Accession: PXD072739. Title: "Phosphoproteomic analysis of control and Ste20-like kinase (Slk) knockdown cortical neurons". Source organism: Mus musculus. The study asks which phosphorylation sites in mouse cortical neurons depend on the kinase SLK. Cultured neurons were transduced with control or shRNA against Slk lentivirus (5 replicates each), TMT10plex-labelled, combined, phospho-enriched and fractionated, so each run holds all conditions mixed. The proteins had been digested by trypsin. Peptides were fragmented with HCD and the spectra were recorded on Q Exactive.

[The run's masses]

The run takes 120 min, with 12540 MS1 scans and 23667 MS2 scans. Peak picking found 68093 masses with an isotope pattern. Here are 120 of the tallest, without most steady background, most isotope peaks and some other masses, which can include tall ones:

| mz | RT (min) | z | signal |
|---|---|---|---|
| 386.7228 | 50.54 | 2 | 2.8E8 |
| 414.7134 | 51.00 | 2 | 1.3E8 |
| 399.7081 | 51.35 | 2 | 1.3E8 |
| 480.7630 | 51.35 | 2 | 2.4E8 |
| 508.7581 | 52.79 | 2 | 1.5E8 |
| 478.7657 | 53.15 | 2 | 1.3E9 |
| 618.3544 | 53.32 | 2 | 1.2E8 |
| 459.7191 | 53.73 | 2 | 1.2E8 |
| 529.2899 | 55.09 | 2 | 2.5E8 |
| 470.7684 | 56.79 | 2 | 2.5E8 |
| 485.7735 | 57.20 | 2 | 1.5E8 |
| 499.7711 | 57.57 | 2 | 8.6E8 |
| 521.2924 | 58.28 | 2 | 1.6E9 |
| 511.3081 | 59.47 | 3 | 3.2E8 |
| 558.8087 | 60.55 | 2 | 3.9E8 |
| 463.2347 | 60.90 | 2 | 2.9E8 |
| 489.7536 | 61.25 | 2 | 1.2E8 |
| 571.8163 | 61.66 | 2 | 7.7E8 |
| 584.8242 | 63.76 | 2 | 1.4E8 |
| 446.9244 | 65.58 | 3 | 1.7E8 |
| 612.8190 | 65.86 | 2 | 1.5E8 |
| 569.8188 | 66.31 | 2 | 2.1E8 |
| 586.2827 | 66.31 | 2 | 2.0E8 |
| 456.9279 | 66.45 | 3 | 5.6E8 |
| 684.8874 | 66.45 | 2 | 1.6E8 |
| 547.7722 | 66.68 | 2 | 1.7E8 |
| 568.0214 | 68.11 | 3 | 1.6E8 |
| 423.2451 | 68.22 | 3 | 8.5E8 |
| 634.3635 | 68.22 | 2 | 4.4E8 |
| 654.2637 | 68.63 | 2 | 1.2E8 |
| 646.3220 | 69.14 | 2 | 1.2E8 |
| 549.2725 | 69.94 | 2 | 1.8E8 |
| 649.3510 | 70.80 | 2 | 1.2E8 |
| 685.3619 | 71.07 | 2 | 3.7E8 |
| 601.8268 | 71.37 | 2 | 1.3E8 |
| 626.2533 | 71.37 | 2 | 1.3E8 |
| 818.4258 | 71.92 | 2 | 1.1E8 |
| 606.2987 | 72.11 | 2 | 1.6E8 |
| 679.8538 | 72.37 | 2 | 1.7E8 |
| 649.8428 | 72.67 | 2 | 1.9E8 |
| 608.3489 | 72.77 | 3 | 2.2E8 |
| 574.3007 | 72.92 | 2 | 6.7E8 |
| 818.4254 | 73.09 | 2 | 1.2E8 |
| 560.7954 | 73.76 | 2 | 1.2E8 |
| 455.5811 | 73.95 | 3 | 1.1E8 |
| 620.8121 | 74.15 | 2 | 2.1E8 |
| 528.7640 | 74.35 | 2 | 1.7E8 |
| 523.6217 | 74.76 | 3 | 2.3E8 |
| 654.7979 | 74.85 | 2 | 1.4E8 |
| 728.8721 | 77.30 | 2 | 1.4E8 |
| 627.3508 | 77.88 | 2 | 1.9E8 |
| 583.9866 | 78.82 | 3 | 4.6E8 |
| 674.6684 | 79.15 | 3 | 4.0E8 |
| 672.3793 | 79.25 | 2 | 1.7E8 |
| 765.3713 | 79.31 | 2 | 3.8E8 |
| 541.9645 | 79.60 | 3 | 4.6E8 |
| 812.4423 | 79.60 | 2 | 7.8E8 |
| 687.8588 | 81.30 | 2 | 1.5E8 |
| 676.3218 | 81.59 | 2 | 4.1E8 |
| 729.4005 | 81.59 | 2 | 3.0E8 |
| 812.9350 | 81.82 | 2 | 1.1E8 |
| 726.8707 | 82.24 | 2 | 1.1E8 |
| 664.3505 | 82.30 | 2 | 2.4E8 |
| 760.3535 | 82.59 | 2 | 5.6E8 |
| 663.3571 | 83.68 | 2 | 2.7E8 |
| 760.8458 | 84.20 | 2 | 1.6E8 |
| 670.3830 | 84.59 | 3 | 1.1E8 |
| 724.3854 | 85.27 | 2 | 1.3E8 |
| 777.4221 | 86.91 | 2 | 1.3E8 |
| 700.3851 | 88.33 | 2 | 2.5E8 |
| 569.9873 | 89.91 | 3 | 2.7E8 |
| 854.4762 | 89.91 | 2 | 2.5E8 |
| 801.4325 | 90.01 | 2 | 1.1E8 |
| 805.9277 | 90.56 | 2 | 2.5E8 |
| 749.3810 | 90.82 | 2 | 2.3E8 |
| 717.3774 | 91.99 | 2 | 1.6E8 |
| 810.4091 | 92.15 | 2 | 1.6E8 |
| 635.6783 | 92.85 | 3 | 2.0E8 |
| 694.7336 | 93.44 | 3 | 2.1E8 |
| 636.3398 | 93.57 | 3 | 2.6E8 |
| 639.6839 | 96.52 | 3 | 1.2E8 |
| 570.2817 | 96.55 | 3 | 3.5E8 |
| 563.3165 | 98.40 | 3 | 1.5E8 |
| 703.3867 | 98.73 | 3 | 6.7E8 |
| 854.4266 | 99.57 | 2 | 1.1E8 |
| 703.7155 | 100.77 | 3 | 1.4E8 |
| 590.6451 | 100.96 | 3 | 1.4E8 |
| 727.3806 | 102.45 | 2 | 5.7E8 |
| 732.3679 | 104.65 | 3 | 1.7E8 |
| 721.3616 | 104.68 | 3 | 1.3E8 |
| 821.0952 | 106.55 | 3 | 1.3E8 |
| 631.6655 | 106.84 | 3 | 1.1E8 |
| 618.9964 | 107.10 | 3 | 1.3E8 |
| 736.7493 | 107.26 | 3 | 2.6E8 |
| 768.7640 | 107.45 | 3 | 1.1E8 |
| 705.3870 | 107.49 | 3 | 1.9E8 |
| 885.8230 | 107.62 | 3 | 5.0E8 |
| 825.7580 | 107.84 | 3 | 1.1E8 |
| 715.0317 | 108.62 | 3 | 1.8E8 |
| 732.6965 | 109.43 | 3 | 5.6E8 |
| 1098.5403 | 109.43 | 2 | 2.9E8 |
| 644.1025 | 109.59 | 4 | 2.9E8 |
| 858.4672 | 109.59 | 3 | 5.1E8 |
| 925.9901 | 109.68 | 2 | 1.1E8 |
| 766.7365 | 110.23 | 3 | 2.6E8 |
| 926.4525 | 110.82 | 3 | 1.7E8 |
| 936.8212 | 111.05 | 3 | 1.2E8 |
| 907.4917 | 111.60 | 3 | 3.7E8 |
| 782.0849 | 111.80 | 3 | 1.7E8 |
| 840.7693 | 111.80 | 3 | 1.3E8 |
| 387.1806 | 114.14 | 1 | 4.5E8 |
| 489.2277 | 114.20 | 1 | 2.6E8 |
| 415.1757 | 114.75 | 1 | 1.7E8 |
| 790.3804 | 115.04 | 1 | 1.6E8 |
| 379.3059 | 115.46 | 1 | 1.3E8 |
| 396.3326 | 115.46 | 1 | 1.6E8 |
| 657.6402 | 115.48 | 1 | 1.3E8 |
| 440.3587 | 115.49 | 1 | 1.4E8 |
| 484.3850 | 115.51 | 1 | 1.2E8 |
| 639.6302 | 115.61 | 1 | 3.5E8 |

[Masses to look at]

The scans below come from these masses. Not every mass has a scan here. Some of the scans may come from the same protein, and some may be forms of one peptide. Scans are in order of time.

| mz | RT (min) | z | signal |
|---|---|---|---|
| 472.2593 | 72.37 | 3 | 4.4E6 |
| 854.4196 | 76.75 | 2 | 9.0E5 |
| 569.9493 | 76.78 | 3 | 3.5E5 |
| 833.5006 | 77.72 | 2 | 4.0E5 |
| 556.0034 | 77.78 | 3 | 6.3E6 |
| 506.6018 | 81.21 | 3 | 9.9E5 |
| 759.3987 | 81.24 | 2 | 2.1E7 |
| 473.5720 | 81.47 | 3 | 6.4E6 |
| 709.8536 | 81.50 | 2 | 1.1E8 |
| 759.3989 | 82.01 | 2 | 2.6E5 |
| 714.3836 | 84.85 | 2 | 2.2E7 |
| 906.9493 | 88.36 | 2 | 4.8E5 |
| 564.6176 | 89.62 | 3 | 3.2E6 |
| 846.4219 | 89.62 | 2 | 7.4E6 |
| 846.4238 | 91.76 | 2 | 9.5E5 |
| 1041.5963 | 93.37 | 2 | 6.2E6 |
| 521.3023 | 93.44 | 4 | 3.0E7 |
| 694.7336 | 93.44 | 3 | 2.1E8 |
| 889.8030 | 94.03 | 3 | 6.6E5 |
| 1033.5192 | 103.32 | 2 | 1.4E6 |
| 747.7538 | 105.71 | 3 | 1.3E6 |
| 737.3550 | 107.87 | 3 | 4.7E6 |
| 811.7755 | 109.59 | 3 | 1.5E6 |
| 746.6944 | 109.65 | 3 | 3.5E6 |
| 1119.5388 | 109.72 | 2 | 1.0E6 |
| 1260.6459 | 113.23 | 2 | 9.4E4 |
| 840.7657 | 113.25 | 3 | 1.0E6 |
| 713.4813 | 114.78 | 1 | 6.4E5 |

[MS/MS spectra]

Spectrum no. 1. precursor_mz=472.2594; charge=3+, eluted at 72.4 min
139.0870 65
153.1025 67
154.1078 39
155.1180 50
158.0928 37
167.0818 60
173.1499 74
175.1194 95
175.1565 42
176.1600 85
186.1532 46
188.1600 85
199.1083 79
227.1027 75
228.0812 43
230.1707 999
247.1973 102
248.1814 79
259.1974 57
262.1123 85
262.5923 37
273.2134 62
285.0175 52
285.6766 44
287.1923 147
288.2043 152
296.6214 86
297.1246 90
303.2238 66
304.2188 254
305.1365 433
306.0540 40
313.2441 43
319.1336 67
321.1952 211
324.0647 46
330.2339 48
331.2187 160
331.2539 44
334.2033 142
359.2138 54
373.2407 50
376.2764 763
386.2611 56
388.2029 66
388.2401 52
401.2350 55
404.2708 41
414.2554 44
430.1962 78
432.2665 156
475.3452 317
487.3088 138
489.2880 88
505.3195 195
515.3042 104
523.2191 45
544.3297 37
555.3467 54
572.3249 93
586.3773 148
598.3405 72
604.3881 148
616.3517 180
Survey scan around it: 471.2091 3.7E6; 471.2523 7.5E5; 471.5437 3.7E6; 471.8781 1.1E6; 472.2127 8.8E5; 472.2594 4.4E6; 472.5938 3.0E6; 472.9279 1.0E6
What each peak is:
y1 +K(+229.16): 376.2764
y2 +V: 475.3452
y3 +E: 604.3881
b1 +(+229.16)-T: 331.2187
b2 +T: 432.2665
y3-H2O: 586.3773
b2-H2O: 414.2554
b3-H2O: 515.3042
b4-H3PO4: 616.3517
a1: 303.2238
a2: 404.2708
a3: 505.3195
cleaved tag: 230.1707
Best match: (+229.16)-TTTT(+79.97)PEVK(+229.16) (prob. 0.70); alternatively (+229.16)-TTT(+79.97)TPEVK(+229.16) (prob. 0.25)
These differ only in where the modification sits.
Source protein: Microtubule-associated protein 1B (Map1b, P14873)

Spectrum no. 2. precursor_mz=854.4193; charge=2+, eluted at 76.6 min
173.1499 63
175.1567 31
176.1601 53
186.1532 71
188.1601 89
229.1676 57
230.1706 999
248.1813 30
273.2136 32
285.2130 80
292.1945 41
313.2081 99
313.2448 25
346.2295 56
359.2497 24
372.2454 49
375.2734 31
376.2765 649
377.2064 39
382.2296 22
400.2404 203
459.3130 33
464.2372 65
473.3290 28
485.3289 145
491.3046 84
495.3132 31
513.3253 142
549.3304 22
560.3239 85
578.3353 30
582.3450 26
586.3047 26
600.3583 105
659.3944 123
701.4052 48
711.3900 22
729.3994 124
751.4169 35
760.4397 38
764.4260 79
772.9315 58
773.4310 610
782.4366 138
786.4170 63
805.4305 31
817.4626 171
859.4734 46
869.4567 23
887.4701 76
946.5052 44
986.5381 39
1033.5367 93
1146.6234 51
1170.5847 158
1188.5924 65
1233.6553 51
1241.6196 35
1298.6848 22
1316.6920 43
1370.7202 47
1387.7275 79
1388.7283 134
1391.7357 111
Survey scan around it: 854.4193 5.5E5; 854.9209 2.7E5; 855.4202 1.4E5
What each peak is:
y1 +K(+229.16): 376.2765
y2 +D: 491.3046
b1 +(+229.16)-M(+15.99): 377.2064
b2 +S: 464.2372
y1-NH3: 359.2497
y3-H3PO4: 560.3239
y4-H3PO4: 659.3944
y5-H3PO4: 760.4397
y6-H3PO4: 817.4626
y7-H3PO4: 946.5052
y8-H3PO4: 1033.5367
y9-H3PO4: 1146.6234
y10-H3PO4: 1233.6553
b2-CH4SO: 400.2404
b3-CH4SO: 513.3253
b4-CH4SO: 600.3583
b5-CH4SO: 729.3994
b6-CH4SO: 786.4170
b7-CH4SO: 887.4701
b8-CH4SO: 986.5381
a3: 549.3304
p-H3PO4^2: 805.4305
cleaved tag: 230.1706
Best match: (+229.16)-M(+15.99)SISEGTVS(+79.97)DK(+229.16) (prob. 0.80); alternatively (+229.16)-M(+15.99)SISEGT(+79.97)VSDK(+229.16) (prob. 0.20)
These differ only in where the modification sits.
Source protein: Microtubule-associated protein 1B (Map1b, P14873)

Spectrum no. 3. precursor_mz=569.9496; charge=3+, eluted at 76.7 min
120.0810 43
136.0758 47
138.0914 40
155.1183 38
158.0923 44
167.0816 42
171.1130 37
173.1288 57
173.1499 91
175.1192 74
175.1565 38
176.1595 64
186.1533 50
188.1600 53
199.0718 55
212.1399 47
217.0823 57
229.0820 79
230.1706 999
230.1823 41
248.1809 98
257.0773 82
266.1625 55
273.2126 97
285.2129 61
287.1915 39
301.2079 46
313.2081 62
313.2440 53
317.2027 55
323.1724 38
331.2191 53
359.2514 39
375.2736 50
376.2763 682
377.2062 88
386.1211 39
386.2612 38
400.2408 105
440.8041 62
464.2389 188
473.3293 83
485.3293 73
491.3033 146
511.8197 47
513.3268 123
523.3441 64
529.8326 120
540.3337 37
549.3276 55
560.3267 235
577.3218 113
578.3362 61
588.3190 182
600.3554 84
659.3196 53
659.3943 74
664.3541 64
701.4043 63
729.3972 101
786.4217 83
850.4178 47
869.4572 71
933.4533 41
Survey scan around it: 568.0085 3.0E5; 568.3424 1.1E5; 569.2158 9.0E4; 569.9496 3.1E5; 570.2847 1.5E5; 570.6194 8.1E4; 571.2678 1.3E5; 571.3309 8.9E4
What each peak is:
y1 +K(+229.16): 376.2763
y2 +D: 491.3033
b1 +(+229.16)-M(+15.99): 377.2062
b2 +S: 464.2389
b3 +I: 577.3218
b4 +S: 664.3541
b6 +EG: 850.4178
y1-NH3: 359.2514
y3-H3PO4: 560.3267
y4-H3PO4: 659.3943
b2-CH4SO: 400.2408
b3-CH4SO: 513.3268
b4-CH4SO: 600.3554
b5-CH4SO: 729.3972
b6-CH4SO: 786.4217
b7-H2O: 933.4533
a3: 549.3276
cleaved tag: 230.1706
Best match: (+229.16)-M(+15.99)SISEGTVS(+79.97)DK(+229.16) (prob. 0.60); alternatively (+229.16)-M(+15.99)SISEGT(+79.97)VSDK(+229.16) (prob. 0.35)
These differ only in where the modification sits.
Source protein: Microtubule-associated protein 1B (Map1b, P14873)

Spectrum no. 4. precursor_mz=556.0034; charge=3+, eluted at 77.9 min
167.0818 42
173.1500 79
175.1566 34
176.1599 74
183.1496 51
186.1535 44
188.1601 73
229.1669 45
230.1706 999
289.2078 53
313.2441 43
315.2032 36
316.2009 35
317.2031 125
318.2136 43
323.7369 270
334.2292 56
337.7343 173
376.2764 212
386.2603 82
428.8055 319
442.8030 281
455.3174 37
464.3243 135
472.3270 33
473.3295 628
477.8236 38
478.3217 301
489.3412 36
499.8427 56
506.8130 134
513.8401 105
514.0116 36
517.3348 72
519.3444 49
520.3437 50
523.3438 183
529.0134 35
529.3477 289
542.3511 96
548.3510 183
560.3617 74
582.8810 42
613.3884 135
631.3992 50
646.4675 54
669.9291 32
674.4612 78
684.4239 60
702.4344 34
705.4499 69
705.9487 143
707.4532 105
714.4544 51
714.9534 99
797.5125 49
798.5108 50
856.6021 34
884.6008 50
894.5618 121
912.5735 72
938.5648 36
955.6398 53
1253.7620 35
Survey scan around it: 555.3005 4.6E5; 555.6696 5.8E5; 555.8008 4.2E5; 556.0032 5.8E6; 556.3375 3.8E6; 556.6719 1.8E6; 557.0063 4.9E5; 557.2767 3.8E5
What each peak is:
y1 +K(+229.16): 376.2764
y2 +P: 473.3295
b1 +(+229.16)-S: 317.2031
b2 +K(+229.16): 674.4612
b2^2: 337.7343
b3^2 +P: 386.2603
b4 +L: 884.6008
b4^2: 442.8030
b5 +A: 955.6398
b5^2: 478.3217
b6^2 +A: 513.8401
y2-H2O: 455.3174
y3-H3PO4: 542.3511
y4-H3PO4: 613.3884
y5-H3PO4: 684.4239
y6-H3PO4: 797.5125
y7-H3PO4: 894.5618
b7-H3PO4^2: 548.3510
a1: 289.2078
a2: 646.4675
a4: 856.6021
p-H3PO4^3: 523.3438
cleaved tag: 230.1706
y6-H3PO4 iso1: 798.5108
Best match: (+229.16)-SK(+229.16)PLAAS(+79.97)PK(+229.16) (prob. 0.99)
Source protein: Microtubule-associated protein 1B (Map1b, P14873)

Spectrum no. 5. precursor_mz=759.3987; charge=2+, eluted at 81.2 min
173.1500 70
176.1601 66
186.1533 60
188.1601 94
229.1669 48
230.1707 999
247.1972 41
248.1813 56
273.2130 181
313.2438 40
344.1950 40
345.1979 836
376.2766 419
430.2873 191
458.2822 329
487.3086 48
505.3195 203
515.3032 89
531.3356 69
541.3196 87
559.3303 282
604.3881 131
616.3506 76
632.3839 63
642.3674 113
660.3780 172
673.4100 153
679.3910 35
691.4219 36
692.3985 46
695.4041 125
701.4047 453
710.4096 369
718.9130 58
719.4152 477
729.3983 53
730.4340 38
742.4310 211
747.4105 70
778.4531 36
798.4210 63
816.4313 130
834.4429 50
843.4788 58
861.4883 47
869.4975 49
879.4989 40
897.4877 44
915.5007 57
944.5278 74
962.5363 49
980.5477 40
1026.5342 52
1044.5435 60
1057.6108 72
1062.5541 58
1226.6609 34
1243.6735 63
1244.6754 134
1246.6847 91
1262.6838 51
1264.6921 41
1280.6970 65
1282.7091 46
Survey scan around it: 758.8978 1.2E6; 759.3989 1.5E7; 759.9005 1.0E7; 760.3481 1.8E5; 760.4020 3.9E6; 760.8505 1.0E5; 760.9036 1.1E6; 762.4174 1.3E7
What each peak is:
y1 +K(+229.16): 376.2766
y2 +E: 505.3195
y3 +V: 604.3881
b1 +(+229.16)-D: 345.1979
b2 +L: 458.2822
b3 +T: 559.3303
b4 +T: 660.3780
b5 +S: 747.4105
y2-H2O: 487.3086
y4-H3PO4: 673.4100
y6-H3PO4: 861.4883
y7-H3PO4: 962.5363
b3-H2O: 541.3196
b4-H2O: 642.3674
b5-H2O: 729.3983
b6-H3PO4: 816.4313
b7-H3PO4: 915.5007
b8-H3PO4: 1044.5435
a2: 430.2873
a3: 531.3356
a4: 632.3839
a5: 719.4152
p-H3PO4^2: 710.4096
cleaved tag: 230.1707
Best match: (+229.16)-DLTTSS(+79.97)VEK(+229.16) (prob. 0.90); alternatively (+229.16)-DLTTS(+79.97)SVEK(+229.16) (prob. 0.05)
These differ only in where the modification sits.
Source protein: Microtubule-associated protein 1B (Map1b, P14873)

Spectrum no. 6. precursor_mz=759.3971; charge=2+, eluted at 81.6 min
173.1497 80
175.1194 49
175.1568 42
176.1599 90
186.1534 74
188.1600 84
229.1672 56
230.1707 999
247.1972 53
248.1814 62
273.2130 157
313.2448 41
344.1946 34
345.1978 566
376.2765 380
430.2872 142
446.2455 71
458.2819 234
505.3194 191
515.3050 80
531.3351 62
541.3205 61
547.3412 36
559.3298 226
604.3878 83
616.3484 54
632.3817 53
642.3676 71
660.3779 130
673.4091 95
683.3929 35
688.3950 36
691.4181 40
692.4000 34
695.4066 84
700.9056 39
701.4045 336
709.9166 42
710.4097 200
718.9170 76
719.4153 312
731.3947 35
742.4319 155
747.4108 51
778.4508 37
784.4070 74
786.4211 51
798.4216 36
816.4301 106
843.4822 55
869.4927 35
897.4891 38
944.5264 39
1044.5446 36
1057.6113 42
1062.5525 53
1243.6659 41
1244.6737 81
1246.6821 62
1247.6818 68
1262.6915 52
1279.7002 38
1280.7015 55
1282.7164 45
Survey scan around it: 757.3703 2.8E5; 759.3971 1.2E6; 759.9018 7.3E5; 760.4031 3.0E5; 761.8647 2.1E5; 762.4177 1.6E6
Same precursor as scan 5 and at about the same time. The peaks in common include scan 5's b1, b2, b3, b4, b5, y1, y2 and y3.
What each peak is:
y1 +K(+229.16): 376.2765
y2 +E: 505.3194
y3 +V: 604.3878
b1 +(+229.16)-D: 345.1978
b2 +L: 458.2819
b3 +T: 559.3298
b4 +T: 660.3779
b5 +S: 747.4108
y4-H3PO4: 673.4091
b3-H2O: 541.3205
b4-H2O: 642.3676
b6-H3PO4: 816.4301
b8-H3PO4: 1044.5446
a2: 430.2872
a3: 531.3351
a4: 632.3817
a5: 719.4153
p-H3PO4^2: 710.4097
cleaved tag: 230.1707
Best match: (+229.16)-DLTTSS(+79.97)VEK(+229.16) (prob. 0.80); alternatively (+229.16)-DLTTS(+79.97)SVEK(+229.16) (prob. 0.10); alternatively (+229.16)-DLTT(+79.97)SSVEK(+229.16) (prob. 0.05)
These differ only in where the modification sits.
Source protein: Microtubule-associated protein 1B (Map1b, P14873)

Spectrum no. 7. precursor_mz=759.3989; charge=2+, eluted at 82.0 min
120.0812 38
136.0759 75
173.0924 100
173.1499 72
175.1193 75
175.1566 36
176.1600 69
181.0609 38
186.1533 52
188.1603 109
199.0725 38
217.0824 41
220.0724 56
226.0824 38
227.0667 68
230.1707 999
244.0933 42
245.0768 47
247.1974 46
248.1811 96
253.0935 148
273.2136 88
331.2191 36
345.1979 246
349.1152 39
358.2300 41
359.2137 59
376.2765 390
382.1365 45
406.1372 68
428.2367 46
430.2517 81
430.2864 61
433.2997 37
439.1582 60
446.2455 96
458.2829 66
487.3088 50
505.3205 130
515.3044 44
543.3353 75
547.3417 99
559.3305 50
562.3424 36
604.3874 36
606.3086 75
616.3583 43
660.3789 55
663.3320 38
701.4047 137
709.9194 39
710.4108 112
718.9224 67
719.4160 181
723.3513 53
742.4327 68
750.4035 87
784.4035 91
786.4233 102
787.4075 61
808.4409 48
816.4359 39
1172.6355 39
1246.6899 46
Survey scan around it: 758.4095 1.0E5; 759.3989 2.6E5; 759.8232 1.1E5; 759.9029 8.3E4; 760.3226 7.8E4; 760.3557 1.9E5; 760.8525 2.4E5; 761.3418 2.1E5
The same precursor as scan 5. A modification may sit on another residue here, which would move the fragments between the two sites. The peaks in common include scan 5's b1, b2, b3, b4, y1, y2 and y3.
What each peak is:
y1 +K(+229.16): 376.2765
y2 +E: 505.3205
y3 +V: 604.3874
b1 +(+229.16)-D: 345.1979
b2 +L: 458.2829
b3 +T: 559.3305
b4 +T: 660.3789
y2-H2O: 487.3088
b6-H3PO4: 816.4359
a2: 430.2864
p-H3PO4^2: 710.4108
cleaved tag: 230.1707
Best match: (+229.16)-DLTTS(+79.97)SVEK(+229.16) (prob. 0.65); alternatively (+229.16)-DLTTSS(+79.97)VEK(+229.16) (prob. 0.30)
These differ only in where the modification sits.
Source protein: Microtubule-associated protein 1B (Map1b, P14873)

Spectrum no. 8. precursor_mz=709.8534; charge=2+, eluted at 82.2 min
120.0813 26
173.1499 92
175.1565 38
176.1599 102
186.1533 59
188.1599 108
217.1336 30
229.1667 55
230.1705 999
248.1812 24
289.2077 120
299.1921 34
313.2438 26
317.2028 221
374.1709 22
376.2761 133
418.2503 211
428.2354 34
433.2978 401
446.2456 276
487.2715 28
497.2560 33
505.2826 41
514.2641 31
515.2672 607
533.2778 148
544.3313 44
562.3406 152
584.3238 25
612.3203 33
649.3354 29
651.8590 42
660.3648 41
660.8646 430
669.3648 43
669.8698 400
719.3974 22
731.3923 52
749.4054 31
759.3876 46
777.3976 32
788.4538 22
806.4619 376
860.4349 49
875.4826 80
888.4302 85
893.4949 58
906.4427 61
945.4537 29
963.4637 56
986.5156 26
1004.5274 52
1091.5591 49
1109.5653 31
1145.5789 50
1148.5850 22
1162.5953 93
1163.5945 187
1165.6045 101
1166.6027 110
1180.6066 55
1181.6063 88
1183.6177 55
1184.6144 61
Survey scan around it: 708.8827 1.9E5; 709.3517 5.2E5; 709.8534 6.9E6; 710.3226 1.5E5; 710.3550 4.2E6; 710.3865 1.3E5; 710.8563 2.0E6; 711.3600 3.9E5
What each peak is:
y1 +K(+229.16): 376.2761
y2 +G: 433.2978
y3 +E: 562.3406
y5 +PF: 806.4619
b1 +(+229.16)-S: 317.2028
b2 +E: 446.2456
y3-H2O: 544.3313
y5-H2O: 788.4538
y6-H3PO4: 875.4826
y7-H3PO4: 1004.5274
b2-H2O: 428.2354
b3-H3PO4: 515.2672
b4-H3PO4: 612.3203
b5-H3PO4: 759.3876
b6-H3PO4: 888.4302
b7-H3PO4: 945.4537
a1: 289.2077
a2: 418.2503
p-H3PO4^2: 660.8646
int(PFE): 374.1709
imm(F): 120.0813
cleaved tag: 230.1705
Best match: (+229.16)-SES(+79.97)PFEGK(+229.16) (prob. 0.99)
Source protein: Microtubule-associated protein 1B (Map1b, P14873)

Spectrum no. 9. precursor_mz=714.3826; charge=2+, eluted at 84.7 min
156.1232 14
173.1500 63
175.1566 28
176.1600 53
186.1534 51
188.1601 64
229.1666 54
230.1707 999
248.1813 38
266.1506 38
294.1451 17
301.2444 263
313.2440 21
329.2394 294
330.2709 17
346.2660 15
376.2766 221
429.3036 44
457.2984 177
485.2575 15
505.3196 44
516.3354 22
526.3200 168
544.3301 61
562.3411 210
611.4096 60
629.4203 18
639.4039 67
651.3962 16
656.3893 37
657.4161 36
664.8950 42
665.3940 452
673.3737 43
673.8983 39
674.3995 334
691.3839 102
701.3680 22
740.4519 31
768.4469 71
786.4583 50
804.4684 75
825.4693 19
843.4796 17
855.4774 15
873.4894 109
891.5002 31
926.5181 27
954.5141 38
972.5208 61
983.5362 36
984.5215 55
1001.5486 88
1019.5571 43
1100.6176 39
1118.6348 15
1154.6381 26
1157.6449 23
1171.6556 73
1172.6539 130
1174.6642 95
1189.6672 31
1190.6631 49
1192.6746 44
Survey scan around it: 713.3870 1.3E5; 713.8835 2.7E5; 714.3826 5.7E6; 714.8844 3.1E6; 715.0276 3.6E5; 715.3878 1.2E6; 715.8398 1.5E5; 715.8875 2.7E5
What each peak is:
y1 +K(+229.16): 376.2766
y2 +E: 505.3196
y3 +G: 562.3411
y4 +E: 691.3839
y5 +L: 804.4684
b1 +(+229.16)-V: 329.2394
b2 +Q: 457.2984
y3-H2O: 544.3301
y4-H2O: 673.3737
y5-H2O: 786.4583
y6-H3PO4: 873.4894
y7-H3PO4: 1001.5486
b3-H3PO4: 526.3200
b4-H3PO4: 639.4039
b5-H3PO4: 768.4469
b6-H3PO4: 825.4693
b7-H3PO4: 954.5141
a1: 301.2444
a2: 429.3036
p-H3PO4^2: 665.3940
cleaved tag: 230.1707
Best match: (+229.16)-VQS(+79.97)LEGEK(+229.16) (prob. 0.99)
Source protein: Microtubule-associated protein 1B (Map1b, P14873)

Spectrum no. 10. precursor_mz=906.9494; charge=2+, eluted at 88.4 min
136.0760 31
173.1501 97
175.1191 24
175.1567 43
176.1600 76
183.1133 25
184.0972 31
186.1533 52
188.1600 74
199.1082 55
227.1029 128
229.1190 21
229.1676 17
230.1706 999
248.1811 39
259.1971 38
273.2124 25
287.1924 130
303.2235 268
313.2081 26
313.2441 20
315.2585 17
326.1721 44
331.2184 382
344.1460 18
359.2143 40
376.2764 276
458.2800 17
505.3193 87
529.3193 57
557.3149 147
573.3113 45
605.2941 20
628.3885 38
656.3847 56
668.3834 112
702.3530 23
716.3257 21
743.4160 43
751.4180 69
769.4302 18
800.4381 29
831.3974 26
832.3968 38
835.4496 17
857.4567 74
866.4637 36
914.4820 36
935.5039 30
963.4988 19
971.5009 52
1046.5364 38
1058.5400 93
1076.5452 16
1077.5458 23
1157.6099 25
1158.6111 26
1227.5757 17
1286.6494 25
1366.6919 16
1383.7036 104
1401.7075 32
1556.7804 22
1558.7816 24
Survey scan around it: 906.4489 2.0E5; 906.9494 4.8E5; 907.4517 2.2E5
What each peak is:
y1 +K(+229.16): 376.2764
y2 +E: 505.3193
y3 +Y: 668.3834
b1 +(+229.16)-T: 331.2184
b3 +PE: 557.3149
b4 +V: 656.3847
b5 +S: 743.4160
b6 +G: 800.4381
b7 +Y: 963.4988
y4-H3PO4: 751.4180
y5-H3PO4: 914.4820
y6-H3PO4: 971.5009
y7-H3PO4: 1058.5400
y8-H3PO4: 1157.6099
y9-H3PO4: 1286.6494
y10-H3PO4: 1383.7036
b8-H3PO4: 1046.5364
a1: 303.2235
a3: 529.3193
a4: 628.3885
a7: 935.5039
p-H3PO4^2: 857.4567
int(PE-CO): 199.1082
int(PE): 227.1029
int(EV): 229.1190
int(PEV): 326.1721
imm(Y): 136.0760
cleaved tag: 230.1706
y8-H3PO4 iso1: 1158.6111
Best match: (+229.16)-TPEVSGYT(+79.97)YEK(+229.16) via the M+1 peak (prob. 0.99)
Source protein: Microtubule-associated protein 1B (Map1b, P14873)

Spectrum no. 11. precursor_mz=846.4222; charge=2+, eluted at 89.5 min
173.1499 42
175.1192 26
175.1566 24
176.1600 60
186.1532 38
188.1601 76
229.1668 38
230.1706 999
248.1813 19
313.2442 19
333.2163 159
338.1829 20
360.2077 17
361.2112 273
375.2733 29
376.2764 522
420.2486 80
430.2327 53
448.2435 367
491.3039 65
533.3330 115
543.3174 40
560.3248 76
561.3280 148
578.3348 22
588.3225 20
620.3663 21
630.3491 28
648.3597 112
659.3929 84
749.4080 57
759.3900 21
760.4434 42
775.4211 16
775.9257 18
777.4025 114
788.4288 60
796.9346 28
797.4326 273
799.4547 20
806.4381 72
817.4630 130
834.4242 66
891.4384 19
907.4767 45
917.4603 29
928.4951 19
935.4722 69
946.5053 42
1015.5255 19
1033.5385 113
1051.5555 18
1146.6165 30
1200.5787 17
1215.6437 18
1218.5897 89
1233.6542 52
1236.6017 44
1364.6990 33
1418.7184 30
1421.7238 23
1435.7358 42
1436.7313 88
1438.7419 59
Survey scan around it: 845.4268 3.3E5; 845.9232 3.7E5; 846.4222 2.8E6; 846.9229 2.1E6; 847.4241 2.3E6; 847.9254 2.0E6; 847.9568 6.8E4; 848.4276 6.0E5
What each peak is:
y1 +K(+229.16): 376.2764
y2 +D: 491.3039
b1 +(+229.16)-M: 361.2112
b2 +S: 448.2435
b3 +I: 561.3280
b4 +S: 648.3597
b5 +E: 777.4025
b6 +G: 834.4242
b7 +T: 935.4722
y3-H3PO4: 560.3248
y4-H3PO4: 659.3929
y5-H3PO4: 760.4434
y6-H3PO4: 817.4630
y7-H3PO4: 946.5053
y8-H3PO4: 1033.5385
y9-H3PO4: 1146.6165
y10-H3PO4: 1233.6542
b2-H2O: 430.2327
b3-H2O: 543.3174
b4-H2O: 630.3491
b5-H2O: 759.3900
b7-H2O: 917.4603
b10-H3PO4: 1218.5897
a1: 333.2163
a2: 420.2486
a3: 533.3330
a4: 620.3663
a5: 749.4080
a7: 907.4767
p-H3PO4^2: 797.4326
cleaved tag: 230.1706
Best match: (+229.16)-MSISEGTVS(+79.97)DK(+229.16) (prob. 0.98)
Source protein: Microtubule-associated protein 1B (Map1b, P14873)

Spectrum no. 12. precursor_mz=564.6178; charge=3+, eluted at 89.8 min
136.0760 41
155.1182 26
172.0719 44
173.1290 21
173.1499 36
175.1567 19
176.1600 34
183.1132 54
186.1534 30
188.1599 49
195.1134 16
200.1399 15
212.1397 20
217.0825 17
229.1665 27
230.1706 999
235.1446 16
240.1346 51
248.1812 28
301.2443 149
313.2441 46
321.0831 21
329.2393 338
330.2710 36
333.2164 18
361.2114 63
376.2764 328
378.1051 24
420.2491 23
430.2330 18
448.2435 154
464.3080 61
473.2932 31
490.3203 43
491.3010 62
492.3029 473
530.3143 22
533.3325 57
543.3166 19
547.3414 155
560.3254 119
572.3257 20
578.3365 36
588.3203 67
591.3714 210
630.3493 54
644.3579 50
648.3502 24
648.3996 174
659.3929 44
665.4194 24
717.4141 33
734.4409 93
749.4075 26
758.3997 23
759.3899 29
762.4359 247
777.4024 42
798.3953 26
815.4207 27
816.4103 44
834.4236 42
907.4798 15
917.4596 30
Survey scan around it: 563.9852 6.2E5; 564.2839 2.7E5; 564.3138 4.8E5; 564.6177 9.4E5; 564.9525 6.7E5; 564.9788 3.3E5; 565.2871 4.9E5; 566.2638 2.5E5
Same neutral mass as scan 11, in a different charge state and at about the same time. Shared peaks include that scan's b1, b2, b5, b6, y1 and y2.
What each peak is:
y1 +K(+229.16): 376.2764
y2 +D: 491.3010
b1 +(+229.16)-M: 361.2114
b2 +S: 448.2435
b5 +ISE: 777.4024
b6 +G: 834.4236
y2-H2O: 473.2932
y3-H3PO4: 560.3254
y4-H3PO4: 659.3929
b2-H2O: 430.2330
b3-H2O: 543.3166
b4-H2O: 630.3493
b5-H2O: 759.3899
b6-H2O: 816.4103
b7-H2O: 917.4596
a1: 333.2164
a2: 420.2491
a3: 533.3325
a5: 749.4075
cleaved tag: 230.1706
Best match: (+229.16)-MSISEGTVS(+79.97)DK(+229.16) (prob. 0.75); alternatively (+229.16)-MSISEGT(+79.97)VSDK(+229.16) (prob. 0.20)
These differ only in where the modification sits.
Source protein: Microtubule-associated protein 1B (Map1b, P14873)

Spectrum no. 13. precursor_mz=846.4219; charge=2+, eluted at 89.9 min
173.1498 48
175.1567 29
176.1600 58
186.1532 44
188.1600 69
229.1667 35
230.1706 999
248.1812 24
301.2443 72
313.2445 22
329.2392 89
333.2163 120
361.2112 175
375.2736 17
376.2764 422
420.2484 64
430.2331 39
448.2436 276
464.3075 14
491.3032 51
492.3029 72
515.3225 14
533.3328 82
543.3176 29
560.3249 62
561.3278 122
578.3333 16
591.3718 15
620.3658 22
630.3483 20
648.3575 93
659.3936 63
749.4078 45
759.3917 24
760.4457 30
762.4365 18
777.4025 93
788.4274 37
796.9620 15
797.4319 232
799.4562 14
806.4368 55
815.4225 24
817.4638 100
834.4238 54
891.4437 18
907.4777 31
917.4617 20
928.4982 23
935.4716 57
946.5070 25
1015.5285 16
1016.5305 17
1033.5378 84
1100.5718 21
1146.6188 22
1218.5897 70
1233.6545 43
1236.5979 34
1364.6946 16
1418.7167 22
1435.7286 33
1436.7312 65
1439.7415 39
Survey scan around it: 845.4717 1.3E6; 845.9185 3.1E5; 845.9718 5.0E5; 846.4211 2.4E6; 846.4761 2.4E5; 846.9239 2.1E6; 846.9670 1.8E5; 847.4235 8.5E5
The same precursor as scan 11 and at about the same time. Recurring here: that scan's b2, b3, b4, b5, b6, b7, y1 and y2.
What each peak is:
y1 +K(+229.16): 376.2764
y2 +D: 491.3032
b1 +(+229.16)-M: 361.2112
b2 +S: 448.2436
b3 +I: 561.3278
b4 +S: 648.3575
b5 +E: 777.4025
b6 +G: 834.4238
b7 +T: 935.4716
y3-H3PO4: 560.3249
y4-H3PO4: 659.3936
y5-H3PO4: 760.4457
y6-H3PO4: 817.4638
y7-H3PO4: 946.5070
y8-H3PO4: 1033.5378
y9-H3PO4: 1146.6188
y10-H3PO4: 1233.6545
b2-H2O: 430.2331
b3-H2O: 543.3176
b4-H2O: 630.3483
b5-H2O: 759.3917
b7-H2O: 917.4617
b8-H2O: 1016.5305
b10-H3PO4: 1218.5897
a1: 333.2163
a2: 420.2484
a3: 533.3328
a4: 620.3658
a5: 749.4078
a7: 907.4777
p-H3PO4^2: 797.4319
cleaved tag: 230.1706
Best match: (+229.16)-MSISEGTVS(+79.97)DK(+229.16) (prob. 0.95)
Source protein: Microtubule-associated protein 1B (Map1b, P14873)

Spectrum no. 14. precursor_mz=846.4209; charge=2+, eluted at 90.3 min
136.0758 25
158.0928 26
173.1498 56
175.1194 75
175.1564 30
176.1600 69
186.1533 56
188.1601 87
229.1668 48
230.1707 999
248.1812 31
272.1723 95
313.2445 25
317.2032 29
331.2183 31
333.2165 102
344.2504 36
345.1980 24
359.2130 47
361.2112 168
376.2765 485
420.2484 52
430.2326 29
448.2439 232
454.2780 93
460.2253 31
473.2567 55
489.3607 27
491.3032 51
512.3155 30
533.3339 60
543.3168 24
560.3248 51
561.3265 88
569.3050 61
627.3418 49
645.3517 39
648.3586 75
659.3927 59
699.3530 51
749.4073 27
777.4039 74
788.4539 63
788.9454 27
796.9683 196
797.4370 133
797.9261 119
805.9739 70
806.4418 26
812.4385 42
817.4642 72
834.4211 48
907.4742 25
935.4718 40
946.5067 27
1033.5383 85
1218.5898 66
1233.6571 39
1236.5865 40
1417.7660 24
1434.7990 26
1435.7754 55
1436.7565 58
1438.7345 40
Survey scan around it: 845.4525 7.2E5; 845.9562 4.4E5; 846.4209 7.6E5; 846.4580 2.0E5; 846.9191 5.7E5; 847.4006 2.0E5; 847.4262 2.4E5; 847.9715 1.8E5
The same precursor as scan 13 and at about the same time. The peaks in common include that scan's b2, b3, b4, b5, b6, b7, y1 and y2.
What each peak is:
y1 +K(+229.16): 376.2765
y2 +D: 491.3032
b1 +(+229.16)-M: 361.2112
b2 +S: 448.2439
b3 +I: 561.3265
b4 +S: 648.3586
b5 +E: 777.4039
b6 +G: 834.4211
b7 +T: 935.4718
y3-H3PO4: 560.3248
y4-H3PO4: 659.3927
y6-H3PO4: 817.4642
y7-H3PO4: 946.5067
y8-H3PO4: 1033.5383
y10-H3PO4: 1233.6571
b2-H2O: 430.2326
b3-H2O: 543.3168
b10-H3PO4: 1218.5898
a1: 333.2165
a2: 420.2484
a3: 533.3339
a5: 749.4073
a7: 907.4742
p-H3PO4^2: 797.4370
cleaved tag: 230.1707
Best match: (+229.16)-MSISEGTVS(+79.97)DK(+229.16) (prob. 0.99)
Source protein: Microtubule-associated protein 1B (Map1b, P14873)

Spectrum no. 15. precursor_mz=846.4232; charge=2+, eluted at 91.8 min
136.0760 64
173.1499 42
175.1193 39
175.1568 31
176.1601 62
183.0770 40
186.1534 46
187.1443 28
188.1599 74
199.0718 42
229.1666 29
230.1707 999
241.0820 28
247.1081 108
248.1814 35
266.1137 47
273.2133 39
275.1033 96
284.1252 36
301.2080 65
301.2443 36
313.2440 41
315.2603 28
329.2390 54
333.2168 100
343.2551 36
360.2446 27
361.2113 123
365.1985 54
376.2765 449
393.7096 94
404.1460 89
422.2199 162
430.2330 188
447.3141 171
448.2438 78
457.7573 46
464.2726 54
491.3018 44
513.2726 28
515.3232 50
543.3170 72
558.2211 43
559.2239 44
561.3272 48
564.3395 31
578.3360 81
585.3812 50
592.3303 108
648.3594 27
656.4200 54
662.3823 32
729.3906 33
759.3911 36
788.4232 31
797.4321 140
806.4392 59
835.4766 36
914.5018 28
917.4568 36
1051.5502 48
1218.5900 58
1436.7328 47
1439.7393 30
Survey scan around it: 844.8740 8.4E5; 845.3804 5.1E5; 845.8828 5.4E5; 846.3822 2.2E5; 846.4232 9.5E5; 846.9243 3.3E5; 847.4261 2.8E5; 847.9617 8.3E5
The same precursor as scan 11, but 2 min later. A modification may sit on another residue here, which would move the fragments between the two sites. Recurring here: scan 11's b1, b2, b3, y1 and y2.
What each peak is:
y1 +K(+229.16): 376.2765
y2 +D: 491.3018
y3 +S: 578.3360
y6 +GTV: 835.4766
b1 +(+229.16)-M: 361.2113
b2 +S: 448.2438
b3 +I: 561.3272
b2-H2O: 430.2330
b3-H2O: 543.3170
b5-H3PO4: 759.3911
b7-H3PO4: 917.4568
b10-H3PO4: 1218.5900
a1: 333.2168
p-H3PO4^2: 797.4321
cleaved tag: 230.1707
Best match: (+229.16)-MSIS(+79.97)EGTVSDK(+229.16) (prob. 0.55); alternatively (+229.16)-MSISEGT(+79.97)VSDK(+229.16) (prob. 0.25); alternatively (+229.16)-MS(+79.97)ISEGTVSDK(+229.16) (prob. 0.20)
These differ only in where the modification sits.
Source protein: Microtubule-associated protein 1B (Map1b, P14873)

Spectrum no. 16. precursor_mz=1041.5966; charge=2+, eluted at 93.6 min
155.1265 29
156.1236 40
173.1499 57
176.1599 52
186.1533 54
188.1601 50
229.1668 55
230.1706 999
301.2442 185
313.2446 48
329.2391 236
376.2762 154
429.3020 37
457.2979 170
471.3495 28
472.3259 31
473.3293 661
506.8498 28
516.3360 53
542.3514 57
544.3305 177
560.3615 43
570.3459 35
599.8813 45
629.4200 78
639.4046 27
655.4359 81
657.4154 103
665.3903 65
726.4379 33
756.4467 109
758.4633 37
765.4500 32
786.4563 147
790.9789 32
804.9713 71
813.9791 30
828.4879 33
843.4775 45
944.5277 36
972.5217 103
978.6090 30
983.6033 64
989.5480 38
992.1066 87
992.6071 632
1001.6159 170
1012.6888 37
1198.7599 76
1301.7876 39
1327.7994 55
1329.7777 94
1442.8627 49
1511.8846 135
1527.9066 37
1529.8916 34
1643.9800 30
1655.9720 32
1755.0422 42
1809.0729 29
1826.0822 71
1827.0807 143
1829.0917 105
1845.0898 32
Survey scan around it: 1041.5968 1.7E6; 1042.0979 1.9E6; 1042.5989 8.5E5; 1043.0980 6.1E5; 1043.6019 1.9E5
Compared with scan 9, this peptide measures about 654.43 Da heavier. The peaks in common include that scan's b1, b2 and y1.
What each peak is:
y1 +K(+229.16): 376.2762
y2 +P: 473.3293
b1 +(+229.16)-V: 329.2391
b2 +Q: 457.2979
b3 +S: 544.3305
b4 +L: 657.4154
b5 +E: 786.4563
b6 +G: 843.4775
b7 +E: 972.5217
b8 +K(+229.16): 1329.7777
b8^2: 665.3903
b9 +L: 1442.8627
y3-H3PO4: 542.3514
y4-H3PO4: 655.4359
y5-H3PO4: 1012.6888
y7-H3PO4: 1198.7599
y7-H3PO4^2: 599.8813
y8-H3PO4: 1327.7994
y10-H3PO4: 1527.9066
y11-H3PO4: 1655.9720
y11-H3PO4^2: 828.4879
b4-H2O: 639.4046
b10-H3PO4: 1511.8846
b10-H3PO4^2: 756.4467
b11-H3PO4^2: 804.9713
a1: 301.2442
a2: 429.3020
a3: 516.3360
a4: 629.4200
a5: 758.4633
a7: 944.5277
a8: 1301.7876
p-H3PO4^2: 992.6071
int(K(+229.16)L): 471.3495
cleaved tag: 230.1706
Best match: (+229.16)-VQSLEGEK(+229.16)LS(+79.97)PK(+229.16) (prob. 0.99)
Source protein: Microtubule-associated protein 1B (Map1b, P14873)

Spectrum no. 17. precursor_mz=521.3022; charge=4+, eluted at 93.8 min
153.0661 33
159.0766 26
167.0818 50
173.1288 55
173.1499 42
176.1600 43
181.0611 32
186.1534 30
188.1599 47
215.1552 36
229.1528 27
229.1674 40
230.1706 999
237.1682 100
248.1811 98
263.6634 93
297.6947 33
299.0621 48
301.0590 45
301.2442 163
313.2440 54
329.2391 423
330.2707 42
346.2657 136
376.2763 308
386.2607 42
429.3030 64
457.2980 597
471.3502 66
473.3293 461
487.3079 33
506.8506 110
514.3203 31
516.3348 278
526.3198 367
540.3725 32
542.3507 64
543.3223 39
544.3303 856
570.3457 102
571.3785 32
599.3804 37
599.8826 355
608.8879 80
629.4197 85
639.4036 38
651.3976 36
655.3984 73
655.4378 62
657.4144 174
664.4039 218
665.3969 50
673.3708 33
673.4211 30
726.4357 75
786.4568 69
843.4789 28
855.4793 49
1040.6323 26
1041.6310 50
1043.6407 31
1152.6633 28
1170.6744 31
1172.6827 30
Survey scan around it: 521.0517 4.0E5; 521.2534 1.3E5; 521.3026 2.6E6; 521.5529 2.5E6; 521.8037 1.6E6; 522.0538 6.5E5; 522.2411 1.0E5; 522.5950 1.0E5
Same neutral mass as scan 16, at another charge and at about the same time. Recurring here: that scan's b2, b3, b4, b5, b6, b8^2, y1 and y2.
What each peak is:
y1 +K(+229.16): 376.2763
y2 +P: 473.3293
y2^2: 237.1682
b1 +(+229.16)-V: 329.2391
b2 +Q: 457.2980
b3 +S: 544.3303
b4 +L: 657.4144
b5 +E: 786.4568
b6 +G: 843.4789
b8^2 +EK(+229.16): 665.3969
y3-H3PO4: 542.3507
y4-H3PO4: 655.4378
y5-H3PO4^2: 506.8506
y7-H3PO4^2: 599.8826
y8-H3PO4^2: 664.4039
b3-H2O: 526.3198
b4-H2O: 639.4036
a1: 301.2442
a2: 429.3030
a3: 516.3348
a4: 629.4197
int(K(+229.16)L): 471.3502
int(EK(+229.16)): 487.3079
int(EGEK(+229.16)): 673.3708
cleaved tag: 230.1706
Best match: (+229.16)-VQSLEGEK(+229.16)LS(+79.97)PK(+229.16) (prob. 0.99)
Source protein: Microtubule-associated protein 1B (Map1b, P14873)

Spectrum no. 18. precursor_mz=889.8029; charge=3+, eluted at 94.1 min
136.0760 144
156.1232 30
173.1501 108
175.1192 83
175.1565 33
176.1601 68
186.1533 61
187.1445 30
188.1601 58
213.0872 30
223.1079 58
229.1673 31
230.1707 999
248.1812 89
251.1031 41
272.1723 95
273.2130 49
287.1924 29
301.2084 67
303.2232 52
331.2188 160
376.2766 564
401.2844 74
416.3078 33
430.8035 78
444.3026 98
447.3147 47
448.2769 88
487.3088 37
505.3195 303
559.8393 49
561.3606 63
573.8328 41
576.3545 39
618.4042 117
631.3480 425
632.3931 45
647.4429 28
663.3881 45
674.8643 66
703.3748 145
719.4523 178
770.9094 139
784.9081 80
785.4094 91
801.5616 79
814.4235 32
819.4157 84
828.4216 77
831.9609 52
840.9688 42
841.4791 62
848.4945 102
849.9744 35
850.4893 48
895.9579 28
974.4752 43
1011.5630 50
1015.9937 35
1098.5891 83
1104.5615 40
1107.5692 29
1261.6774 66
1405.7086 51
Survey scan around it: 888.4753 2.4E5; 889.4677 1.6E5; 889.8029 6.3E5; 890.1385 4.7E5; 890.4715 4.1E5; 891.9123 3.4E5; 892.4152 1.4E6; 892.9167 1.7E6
What each peak is:
y1 +K(+229.16): 376.2766
y2 +E: 505.3195
y3 +I: 618.4042
y4 +T: 719.4523
y5 +E: 848.4945
y6 +Y: 1011.5630
y7 +S: 1098.5891
y10 +SGY: 1405.7086
b1 +(+229.16)-T: 331.2188
b2 +I: 444.3026
b3 +K(+229.16): 801.5616
b3^2: 401.2844
y2-H2O: 487.3088
b11-NH3^2: 819.4157
b14-NH3^2: 1015.9937
a1: 303.2232
a2: 416.3078
imm(Y): 136.0760
cleaved tag: 230.1707
Best match: (+229.16)-TIK(+229.16)SPC(+57.02)DSGYSYETIEK(+229.16) via the M+2 peak (prob. 0.99)
Source protein: Microtubule-associated protein 1B (Map1b, P14873)

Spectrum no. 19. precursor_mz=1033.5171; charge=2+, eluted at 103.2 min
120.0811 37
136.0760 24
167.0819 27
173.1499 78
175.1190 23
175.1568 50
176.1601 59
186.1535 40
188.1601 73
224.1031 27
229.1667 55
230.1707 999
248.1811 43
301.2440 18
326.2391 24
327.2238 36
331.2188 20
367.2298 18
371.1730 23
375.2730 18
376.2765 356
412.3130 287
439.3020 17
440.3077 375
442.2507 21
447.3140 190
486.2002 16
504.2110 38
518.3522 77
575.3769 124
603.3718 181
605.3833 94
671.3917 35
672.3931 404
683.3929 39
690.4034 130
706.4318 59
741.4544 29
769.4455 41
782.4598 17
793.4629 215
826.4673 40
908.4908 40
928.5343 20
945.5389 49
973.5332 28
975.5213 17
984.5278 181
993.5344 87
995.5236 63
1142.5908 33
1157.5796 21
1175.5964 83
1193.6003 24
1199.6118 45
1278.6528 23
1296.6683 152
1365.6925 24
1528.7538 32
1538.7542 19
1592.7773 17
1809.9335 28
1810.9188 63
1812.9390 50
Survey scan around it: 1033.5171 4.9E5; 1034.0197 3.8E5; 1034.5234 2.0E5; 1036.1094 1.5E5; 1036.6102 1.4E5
What each peak is:
y1 +K(+229.16): 376.2765
y2 +A: 447.3140
y3 +A: 518.3522
y4 +S: 605.3833
y5 +T: 706.4318
y6 +S: 793.4629
y7 +D: 908.4908
y8 +S: 995.5236
y9 +F: 1142.5908
y10 +G: 1199.6118
y11 +P: 1296.6683
b1 +(+229.16)-P: 327.2238
b2 +L: 440.3077
b3 +Y: 603.3718
y11-H2O: 1278.6528
y12-H3PO4: 1365.6925
y13-H3PO4: 1528.7538
b4-H3PO4: 672.3931
b5-H3PO4: 769.4455
b6-H3PO4: 826.4673
b7-H3PO4: 973.5332
b9-H3PO4: 1175.5964
b14-H3PO4: 1592.7773
a2: 412.3130
a3: 575.3769
p-H3PO4^2: 984.5278
int(PGFSD): 504.2110
imm(F): 120.0811
imm(Y): 136.0760
cleaved tag: 230.1707
Best match: (+229.16)-PLYS(+79.97)PGFSDSTSAAK(+229.16) (prob. 0.99)
Source protein: Microtubule-associated protein 1B (Map1b, P14873)

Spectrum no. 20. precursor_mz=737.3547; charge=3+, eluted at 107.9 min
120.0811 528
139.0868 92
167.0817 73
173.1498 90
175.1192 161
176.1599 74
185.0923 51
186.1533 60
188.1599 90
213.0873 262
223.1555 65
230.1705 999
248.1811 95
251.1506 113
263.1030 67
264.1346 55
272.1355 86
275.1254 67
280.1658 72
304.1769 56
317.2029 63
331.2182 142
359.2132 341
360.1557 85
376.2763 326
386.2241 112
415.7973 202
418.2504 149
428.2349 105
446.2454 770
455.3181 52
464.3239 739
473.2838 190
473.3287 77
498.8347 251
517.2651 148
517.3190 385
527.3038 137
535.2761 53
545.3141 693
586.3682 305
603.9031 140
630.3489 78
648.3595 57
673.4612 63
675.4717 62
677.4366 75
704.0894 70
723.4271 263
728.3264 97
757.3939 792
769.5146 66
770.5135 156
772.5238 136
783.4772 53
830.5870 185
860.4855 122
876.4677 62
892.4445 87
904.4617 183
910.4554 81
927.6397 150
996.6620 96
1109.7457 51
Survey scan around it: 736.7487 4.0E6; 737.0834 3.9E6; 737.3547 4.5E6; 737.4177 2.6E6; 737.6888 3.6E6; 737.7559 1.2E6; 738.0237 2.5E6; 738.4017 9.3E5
What each peak is:
y1 +R: 175.1192
y4 +ALN: 473.2838
y5 +L: 586.3682
y6 +H: 723.4271
y7 +H: 860.4855
b1 +(+229.16)-S: 317.2029
b4 +S(+79.97)ML: 728.3264
y2-NH3: 272.1355
b2-H3PO4: 386.2241
b3-H3PO4: 517.2651
b4-H3PO4: 630.3489
b6-H3PO4: 892.4445
imm(F): 120.0811
cleaved tag: 230.1705
Best match: (+229.16)-SS(+79.97)MLFDTMQHHLALNR (prob. 0.65); alternatively (+229.16)-SSMLFDT(+79.97)MQHHLALNR (prob. 0.30)
These differ only in where the modification sits.
Source protein: Microtubule-associated protein 1B (Map1b, P14873)

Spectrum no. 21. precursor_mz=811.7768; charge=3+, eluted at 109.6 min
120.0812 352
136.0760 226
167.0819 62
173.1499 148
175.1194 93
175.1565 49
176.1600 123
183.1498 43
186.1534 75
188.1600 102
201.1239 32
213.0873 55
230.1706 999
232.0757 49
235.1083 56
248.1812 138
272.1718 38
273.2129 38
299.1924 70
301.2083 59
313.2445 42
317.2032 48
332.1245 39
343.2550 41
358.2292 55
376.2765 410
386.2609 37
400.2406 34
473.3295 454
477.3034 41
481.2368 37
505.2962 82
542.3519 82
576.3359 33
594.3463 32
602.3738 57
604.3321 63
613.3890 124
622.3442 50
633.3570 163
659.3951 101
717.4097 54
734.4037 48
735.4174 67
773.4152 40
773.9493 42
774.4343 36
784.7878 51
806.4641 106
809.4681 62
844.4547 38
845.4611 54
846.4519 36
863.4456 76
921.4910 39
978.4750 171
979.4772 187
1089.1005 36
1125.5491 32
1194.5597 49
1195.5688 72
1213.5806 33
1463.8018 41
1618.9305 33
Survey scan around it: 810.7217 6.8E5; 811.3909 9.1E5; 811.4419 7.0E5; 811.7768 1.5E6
What each peak is:
y1 +K(+229.16): 376.2765
y3 +PE: 602.3738
y4 +G: 659.3951
y5 +F: 806.4641
y6 +D: 921.4910
y10^2: 809.4681
b1 +(+229.16)-S: 317.2032
b2-H3PO4: 400.2406
b4-H3PO4: 604.3321
b5-H3PO4: 717.4097
imm(F): 120.0812
cleaved tag: 230.1706
Best match: (+229.16)-ST(+79.97)GFIPIK(+229.16)EDFGPEK(+229.16) via the M+1 peak (prob. 0.85); alternatively (+229.16)-S(+79.97)TGFIPIK(+229.16)EDFGPEK(+229.16) via the M+1 peak (prob. 0.10)
These differ only in where the modification sits.
Source protein: Microtubule-associated protein 1B (Map1b, P14873)

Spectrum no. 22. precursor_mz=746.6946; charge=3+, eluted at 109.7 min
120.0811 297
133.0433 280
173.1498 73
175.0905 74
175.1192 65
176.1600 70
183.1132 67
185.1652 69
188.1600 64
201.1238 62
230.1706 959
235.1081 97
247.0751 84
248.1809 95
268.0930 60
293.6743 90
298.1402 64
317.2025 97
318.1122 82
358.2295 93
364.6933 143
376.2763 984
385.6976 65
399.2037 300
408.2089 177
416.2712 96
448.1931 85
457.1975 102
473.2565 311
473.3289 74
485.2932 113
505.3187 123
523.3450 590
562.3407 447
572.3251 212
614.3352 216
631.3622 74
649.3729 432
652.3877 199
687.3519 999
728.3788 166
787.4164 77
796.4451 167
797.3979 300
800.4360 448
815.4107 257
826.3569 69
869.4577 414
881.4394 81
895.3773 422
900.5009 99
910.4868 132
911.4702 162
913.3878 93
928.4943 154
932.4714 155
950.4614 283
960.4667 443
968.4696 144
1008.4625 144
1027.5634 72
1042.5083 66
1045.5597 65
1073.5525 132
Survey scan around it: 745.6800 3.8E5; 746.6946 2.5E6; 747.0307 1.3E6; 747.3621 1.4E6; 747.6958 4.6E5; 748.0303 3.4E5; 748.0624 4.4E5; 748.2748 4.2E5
What each peak is:
y1 +K(+229.16): 376.2763
y2 +F: 523.3450
y3 +E: 652.3877
b1 +(+229.16)-Q: 358.2295
b2 +D: 473.2565
b3 +V: 572.3251
b4 +D: 687.3519
b5 +L: 800.4360
b6 +C(+57.02): 960.4667
b7 +L: 1073.5525
y5-H3PO4: 881.4394
y6-H3PO4: 968.4696
a6: 932.4714
a7: 1045.5597
imm(F): 120.0811
imm(C(cam)): 133.0433
cleaved tag: 230.1706
Best match: (+229.16)-QDVDLC(+57.02)LVSS(+79.97)C(+57.02)EFK(+229.16) (prob. 0.70); alternatively (+229.16)-QDVDLC(+57.02)LVS(+79.97)SC(+57.02)EFK(+229.16) (prob. 0.30)
These differ only in where the modification sits.
Source protein: Microtubule-associated protein 1B (Map1b, P14873)
Likely interfering peptide: (+229.16)-SVS(+79.97)ENSLVAMDFSGEK(+229.16), 3+, precursor 746.70. Ions: b2 416.2712, y2 505.3187, y3 562.3407, y4 649.3729, y5 796.4451, b5 826.3569, y6 911.4702, b6 913.3878, y7 1042.5083

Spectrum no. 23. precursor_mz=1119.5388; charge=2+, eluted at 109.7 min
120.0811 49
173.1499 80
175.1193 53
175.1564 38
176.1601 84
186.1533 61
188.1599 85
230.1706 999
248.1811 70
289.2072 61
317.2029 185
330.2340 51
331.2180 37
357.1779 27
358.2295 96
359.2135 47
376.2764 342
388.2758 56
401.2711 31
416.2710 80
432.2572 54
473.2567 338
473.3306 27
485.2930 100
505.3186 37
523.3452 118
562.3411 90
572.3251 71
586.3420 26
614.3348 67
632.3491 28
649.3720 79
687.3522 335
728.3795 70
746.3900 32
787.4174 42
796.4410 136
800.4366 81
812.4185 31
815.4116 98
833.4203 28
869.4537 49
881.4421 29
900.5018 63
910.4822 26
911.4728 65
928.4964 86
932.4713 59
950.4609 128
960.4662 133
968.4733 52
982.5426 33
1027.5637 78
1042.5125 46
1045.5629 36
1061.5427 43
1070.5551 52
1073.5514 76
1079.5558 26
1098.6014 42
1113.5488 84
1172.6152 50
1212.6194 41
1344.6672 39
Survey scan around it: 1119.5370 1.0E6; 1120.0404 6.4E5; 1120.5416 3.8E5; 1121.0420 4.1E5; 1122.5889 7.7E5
What each peak is:
y1 +K(+229.16): 376.2764
y2 +F: 523.3452
y4 +C(+57.02)E: 812.4185
b1 +(+229.16)-Q: 358.2295
b2 +D: 473.2567
b3 +V: 572.3251
b4 +D: 687.3522
b5 +L: 800.4366
b6 +C(+57.02): 960.4662
b7 +L: 1073.5514
b8 +V: 1172.6152
y5-H3PO4: 881.4421
y6-H3PO4: 968.4733
a1: 330.2340
a6: 932.4713
a7: 1045.5629
p-H3PO4^2: 1070.5551
imm(F): 120.0811
cleaved tag: 230.1706
Best match: (+229.16)-QDVDLC(+57.02)LVSS(+79.97)C(+57.02)EFK(+229.16) (prob. 0.75); alternatively (+229.16)-QDVDLC(+57.02)LVS(+79.97)SC(+57.02)EFK(+229.16) (prob. 0.20)
These differ only in where the modification sits.
Source protein: Microtubule-associated protein 1B (Map1b, P14873)
Likely interfering peptide: (+229.16)-SVSENS(+79.97)LVAMDFSGEK(+229.16), 2+, precursor 1119.54. Ions: b2 416.2710, y2 505.3186, y3 562.3411, b4 632.3491, y4 649.3720, b5 746.3900, y5 796.4410, y6 911.4728, y7 1042.5125, y8 1113.5488, y9 1212.6194

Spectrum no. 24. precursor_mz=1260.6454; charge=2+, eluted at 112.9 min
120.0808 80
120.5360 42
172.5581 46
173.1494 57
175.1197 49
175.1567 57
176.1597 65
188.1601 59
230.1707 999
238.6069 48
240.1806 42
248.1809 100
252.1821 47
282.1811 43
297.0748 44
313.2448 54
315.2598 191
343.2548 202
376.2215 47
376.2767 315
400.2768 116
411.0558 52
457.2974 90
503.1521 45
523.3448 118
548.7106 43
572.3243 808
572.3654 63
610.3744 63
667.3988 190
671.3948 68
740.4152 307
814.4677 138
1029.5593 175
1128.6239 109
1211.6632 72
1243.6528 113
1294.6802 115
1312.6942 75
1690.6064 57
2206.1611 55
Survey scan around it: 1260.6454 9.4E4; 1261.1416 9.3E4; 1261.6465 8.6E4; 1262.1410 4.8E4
What each peak is:
y1 +K(+229.16): 376.2767
y2 +F: 523.3448
y3 +S: 610.3744
y4 +G: 667.3988
y5 +F: 814.4677
y7 +SQ: 1029.5593
y8 +V: 1128.6239
y9 +D: 1243.6528
b1 +(+229.16)-L: 343.2548
b2 +G: 400.2768
b3 +G: 457.2974
b4 +D: 572.3243
b5 +V: 671.3948
b6-H3PO4: 740.4152
b11-H3PO4: 1294.6802
a1: 315.2598
p-H3PO4^2: 1211.6632
imm(F): 120.0808
cleaved tag: 230.1707
Best match: (+229.16)-LGGDVS(+79.97)PTQIDVSQFGSFK(+229.16) (prob. 0.95)
Source protein: Microtubule-associated protein 1B (Map1b, P14873)

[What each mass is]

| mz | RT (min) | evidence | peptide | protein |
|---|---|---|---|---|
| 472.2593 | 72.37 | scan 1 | (+229.16)-TTTT(+79.97)PEVK(+229.16) (site uncertain) | Map1b |
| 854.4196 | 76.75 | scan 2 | (+229.16)-M(+15.99)SISEGTVS(+79.97)DK(+229.16) (site uncertain) | Map1b |
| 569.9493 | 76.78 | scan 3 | (+229.16)-M(+15.99)SISEGTVS(+79.97)DK(+229.16) (site uncertain) | Map1b |
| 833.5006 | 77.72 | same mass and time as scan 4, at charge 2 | (+229.16)-SK(+229.16)PLAAS(+79.97)PK(+229.16) | Map1b |
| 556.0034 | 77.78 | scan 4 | (+229.16)-SK(+229.16)PLAAS(+79.97)PK(+229.16) | Map1b |
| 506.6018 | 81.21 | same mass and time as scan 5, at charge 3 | (+229.16)-DLTTSS(+79.97)VEK(+229.16) (site uncertain) | Map1b |
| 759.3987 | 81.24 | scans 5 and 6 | (+229.16)-DLTTSS(+79.97)VEK(+229.16) (site uncertain) | Map1b |
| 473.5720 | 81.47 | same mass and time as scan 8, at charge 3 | (+229.16)-SES(+79.97)PFEGK(+229.16) | Map1b |
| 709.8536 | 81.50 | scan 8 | (+229.16)-SES(+79.97)PFEGK(+229.16) | Map1b |
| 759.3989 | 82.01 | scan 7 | (+229.16)-DLTTS(+79.97)SVEK(+229.16) (site uncertain) | Map1b |
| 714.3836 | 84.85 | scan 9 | (+229.16)-VQS(+79.97)LEGEK(+229.16) | Map1b |
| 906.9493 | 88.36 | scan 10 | (+229.16)-TPEVSGYT(+79.97)YEK(+229.16) via the M+1 peak | Map1b |
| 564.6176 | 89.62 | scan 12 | (+229.16)-MSISEGTVS(+79.97)DK(+229.16) (site uncertain) | Map1b |
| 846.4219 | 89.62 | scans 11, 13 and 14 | (+229.16)-MSISEGTVS(+79.97)DK(+229.16) | Map1b |
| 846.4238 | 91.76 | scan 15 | (+229.16)-MSIS(+79.97)EGTVSDK(+229.16) (site uncertain) | Map1b |
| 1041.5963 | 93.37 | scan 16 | (+229.16)-VQSLEGEK(+229.16)LS(+79.97)PK(+229.16) | Map1b |
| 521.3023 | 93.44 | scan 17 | (+229.16)-VQSLEGEK(+229.16)LS(+79.97)PK(+229.16) | Map1b |
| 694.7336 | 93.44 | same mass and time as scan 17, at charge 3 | (+229.16)-VQSLEGEK(+229.16)LS(+79.97)PK(+229.16) | Map1b |
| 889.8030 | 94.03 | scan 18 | (+229.16)-TIK(+229.16)SPC(+57.02)DSGYSYETIEK(+229.16) via the M+2 peak | Map1b |
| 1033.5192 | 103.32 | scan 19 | (+229.16)-PLYS(+79.97)PGFSDSTSAAK(+229.16) | Map1b |
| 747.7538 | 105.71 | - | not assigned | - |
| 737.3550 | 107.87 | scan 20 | (+229.16)-SS(+79.97)MLFDTMQHHLALNR (site uncertain) | Map1b |
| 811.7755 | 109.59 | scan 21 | (+229.16)-ST(+79.97)GFIPIK(+229.16)EDFGPEK(+229.16) via the M+1 peak (site uncertain) | Map1b |
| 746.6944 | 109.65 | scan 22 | (+229.16)-QDVDLC(+57.02)LVSS(+79.97)C(+57.02)EFK(+229.16) (site uncertain) | Map1b |
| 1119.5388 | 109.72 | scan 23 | (+229.16)-QDVDLC(+57.02)LVSS(+79.97)C(+57.02)EFK(+229.16) (site uncertain) | Map1b |
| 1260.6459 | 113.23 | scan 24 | (+229.16)-LGGDVS(+79.97)PTQIDVSQFGSFK(+229.16) | Map1b |
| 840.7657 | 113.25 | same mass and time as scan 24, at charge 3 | (+229.16)-LGGDVS(+79.97)PTQIDVSQFGSFK(+229.16) | Map1b |
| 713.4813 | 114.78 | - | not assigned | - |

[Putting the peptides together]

- Scans 1, 2, 3, 4, 5, 6, 7, 8, 9, 10, 11, 12, 13, 14, 15, 16, 17, 18, 19, 20, 21, 22, 23 and 24: 14 peptides of Microtubule-associated protein 1B (Map1b, P14873). These scans cover residues 1420-1427, 1457-1471, 1492-1510, 1515-1525, 1766-1777, 1790-1804, 1830-1854, 1908-1924, 1962-1972, 2074-2087, 2261-2269 and 2298-2305 of its 2464 residues.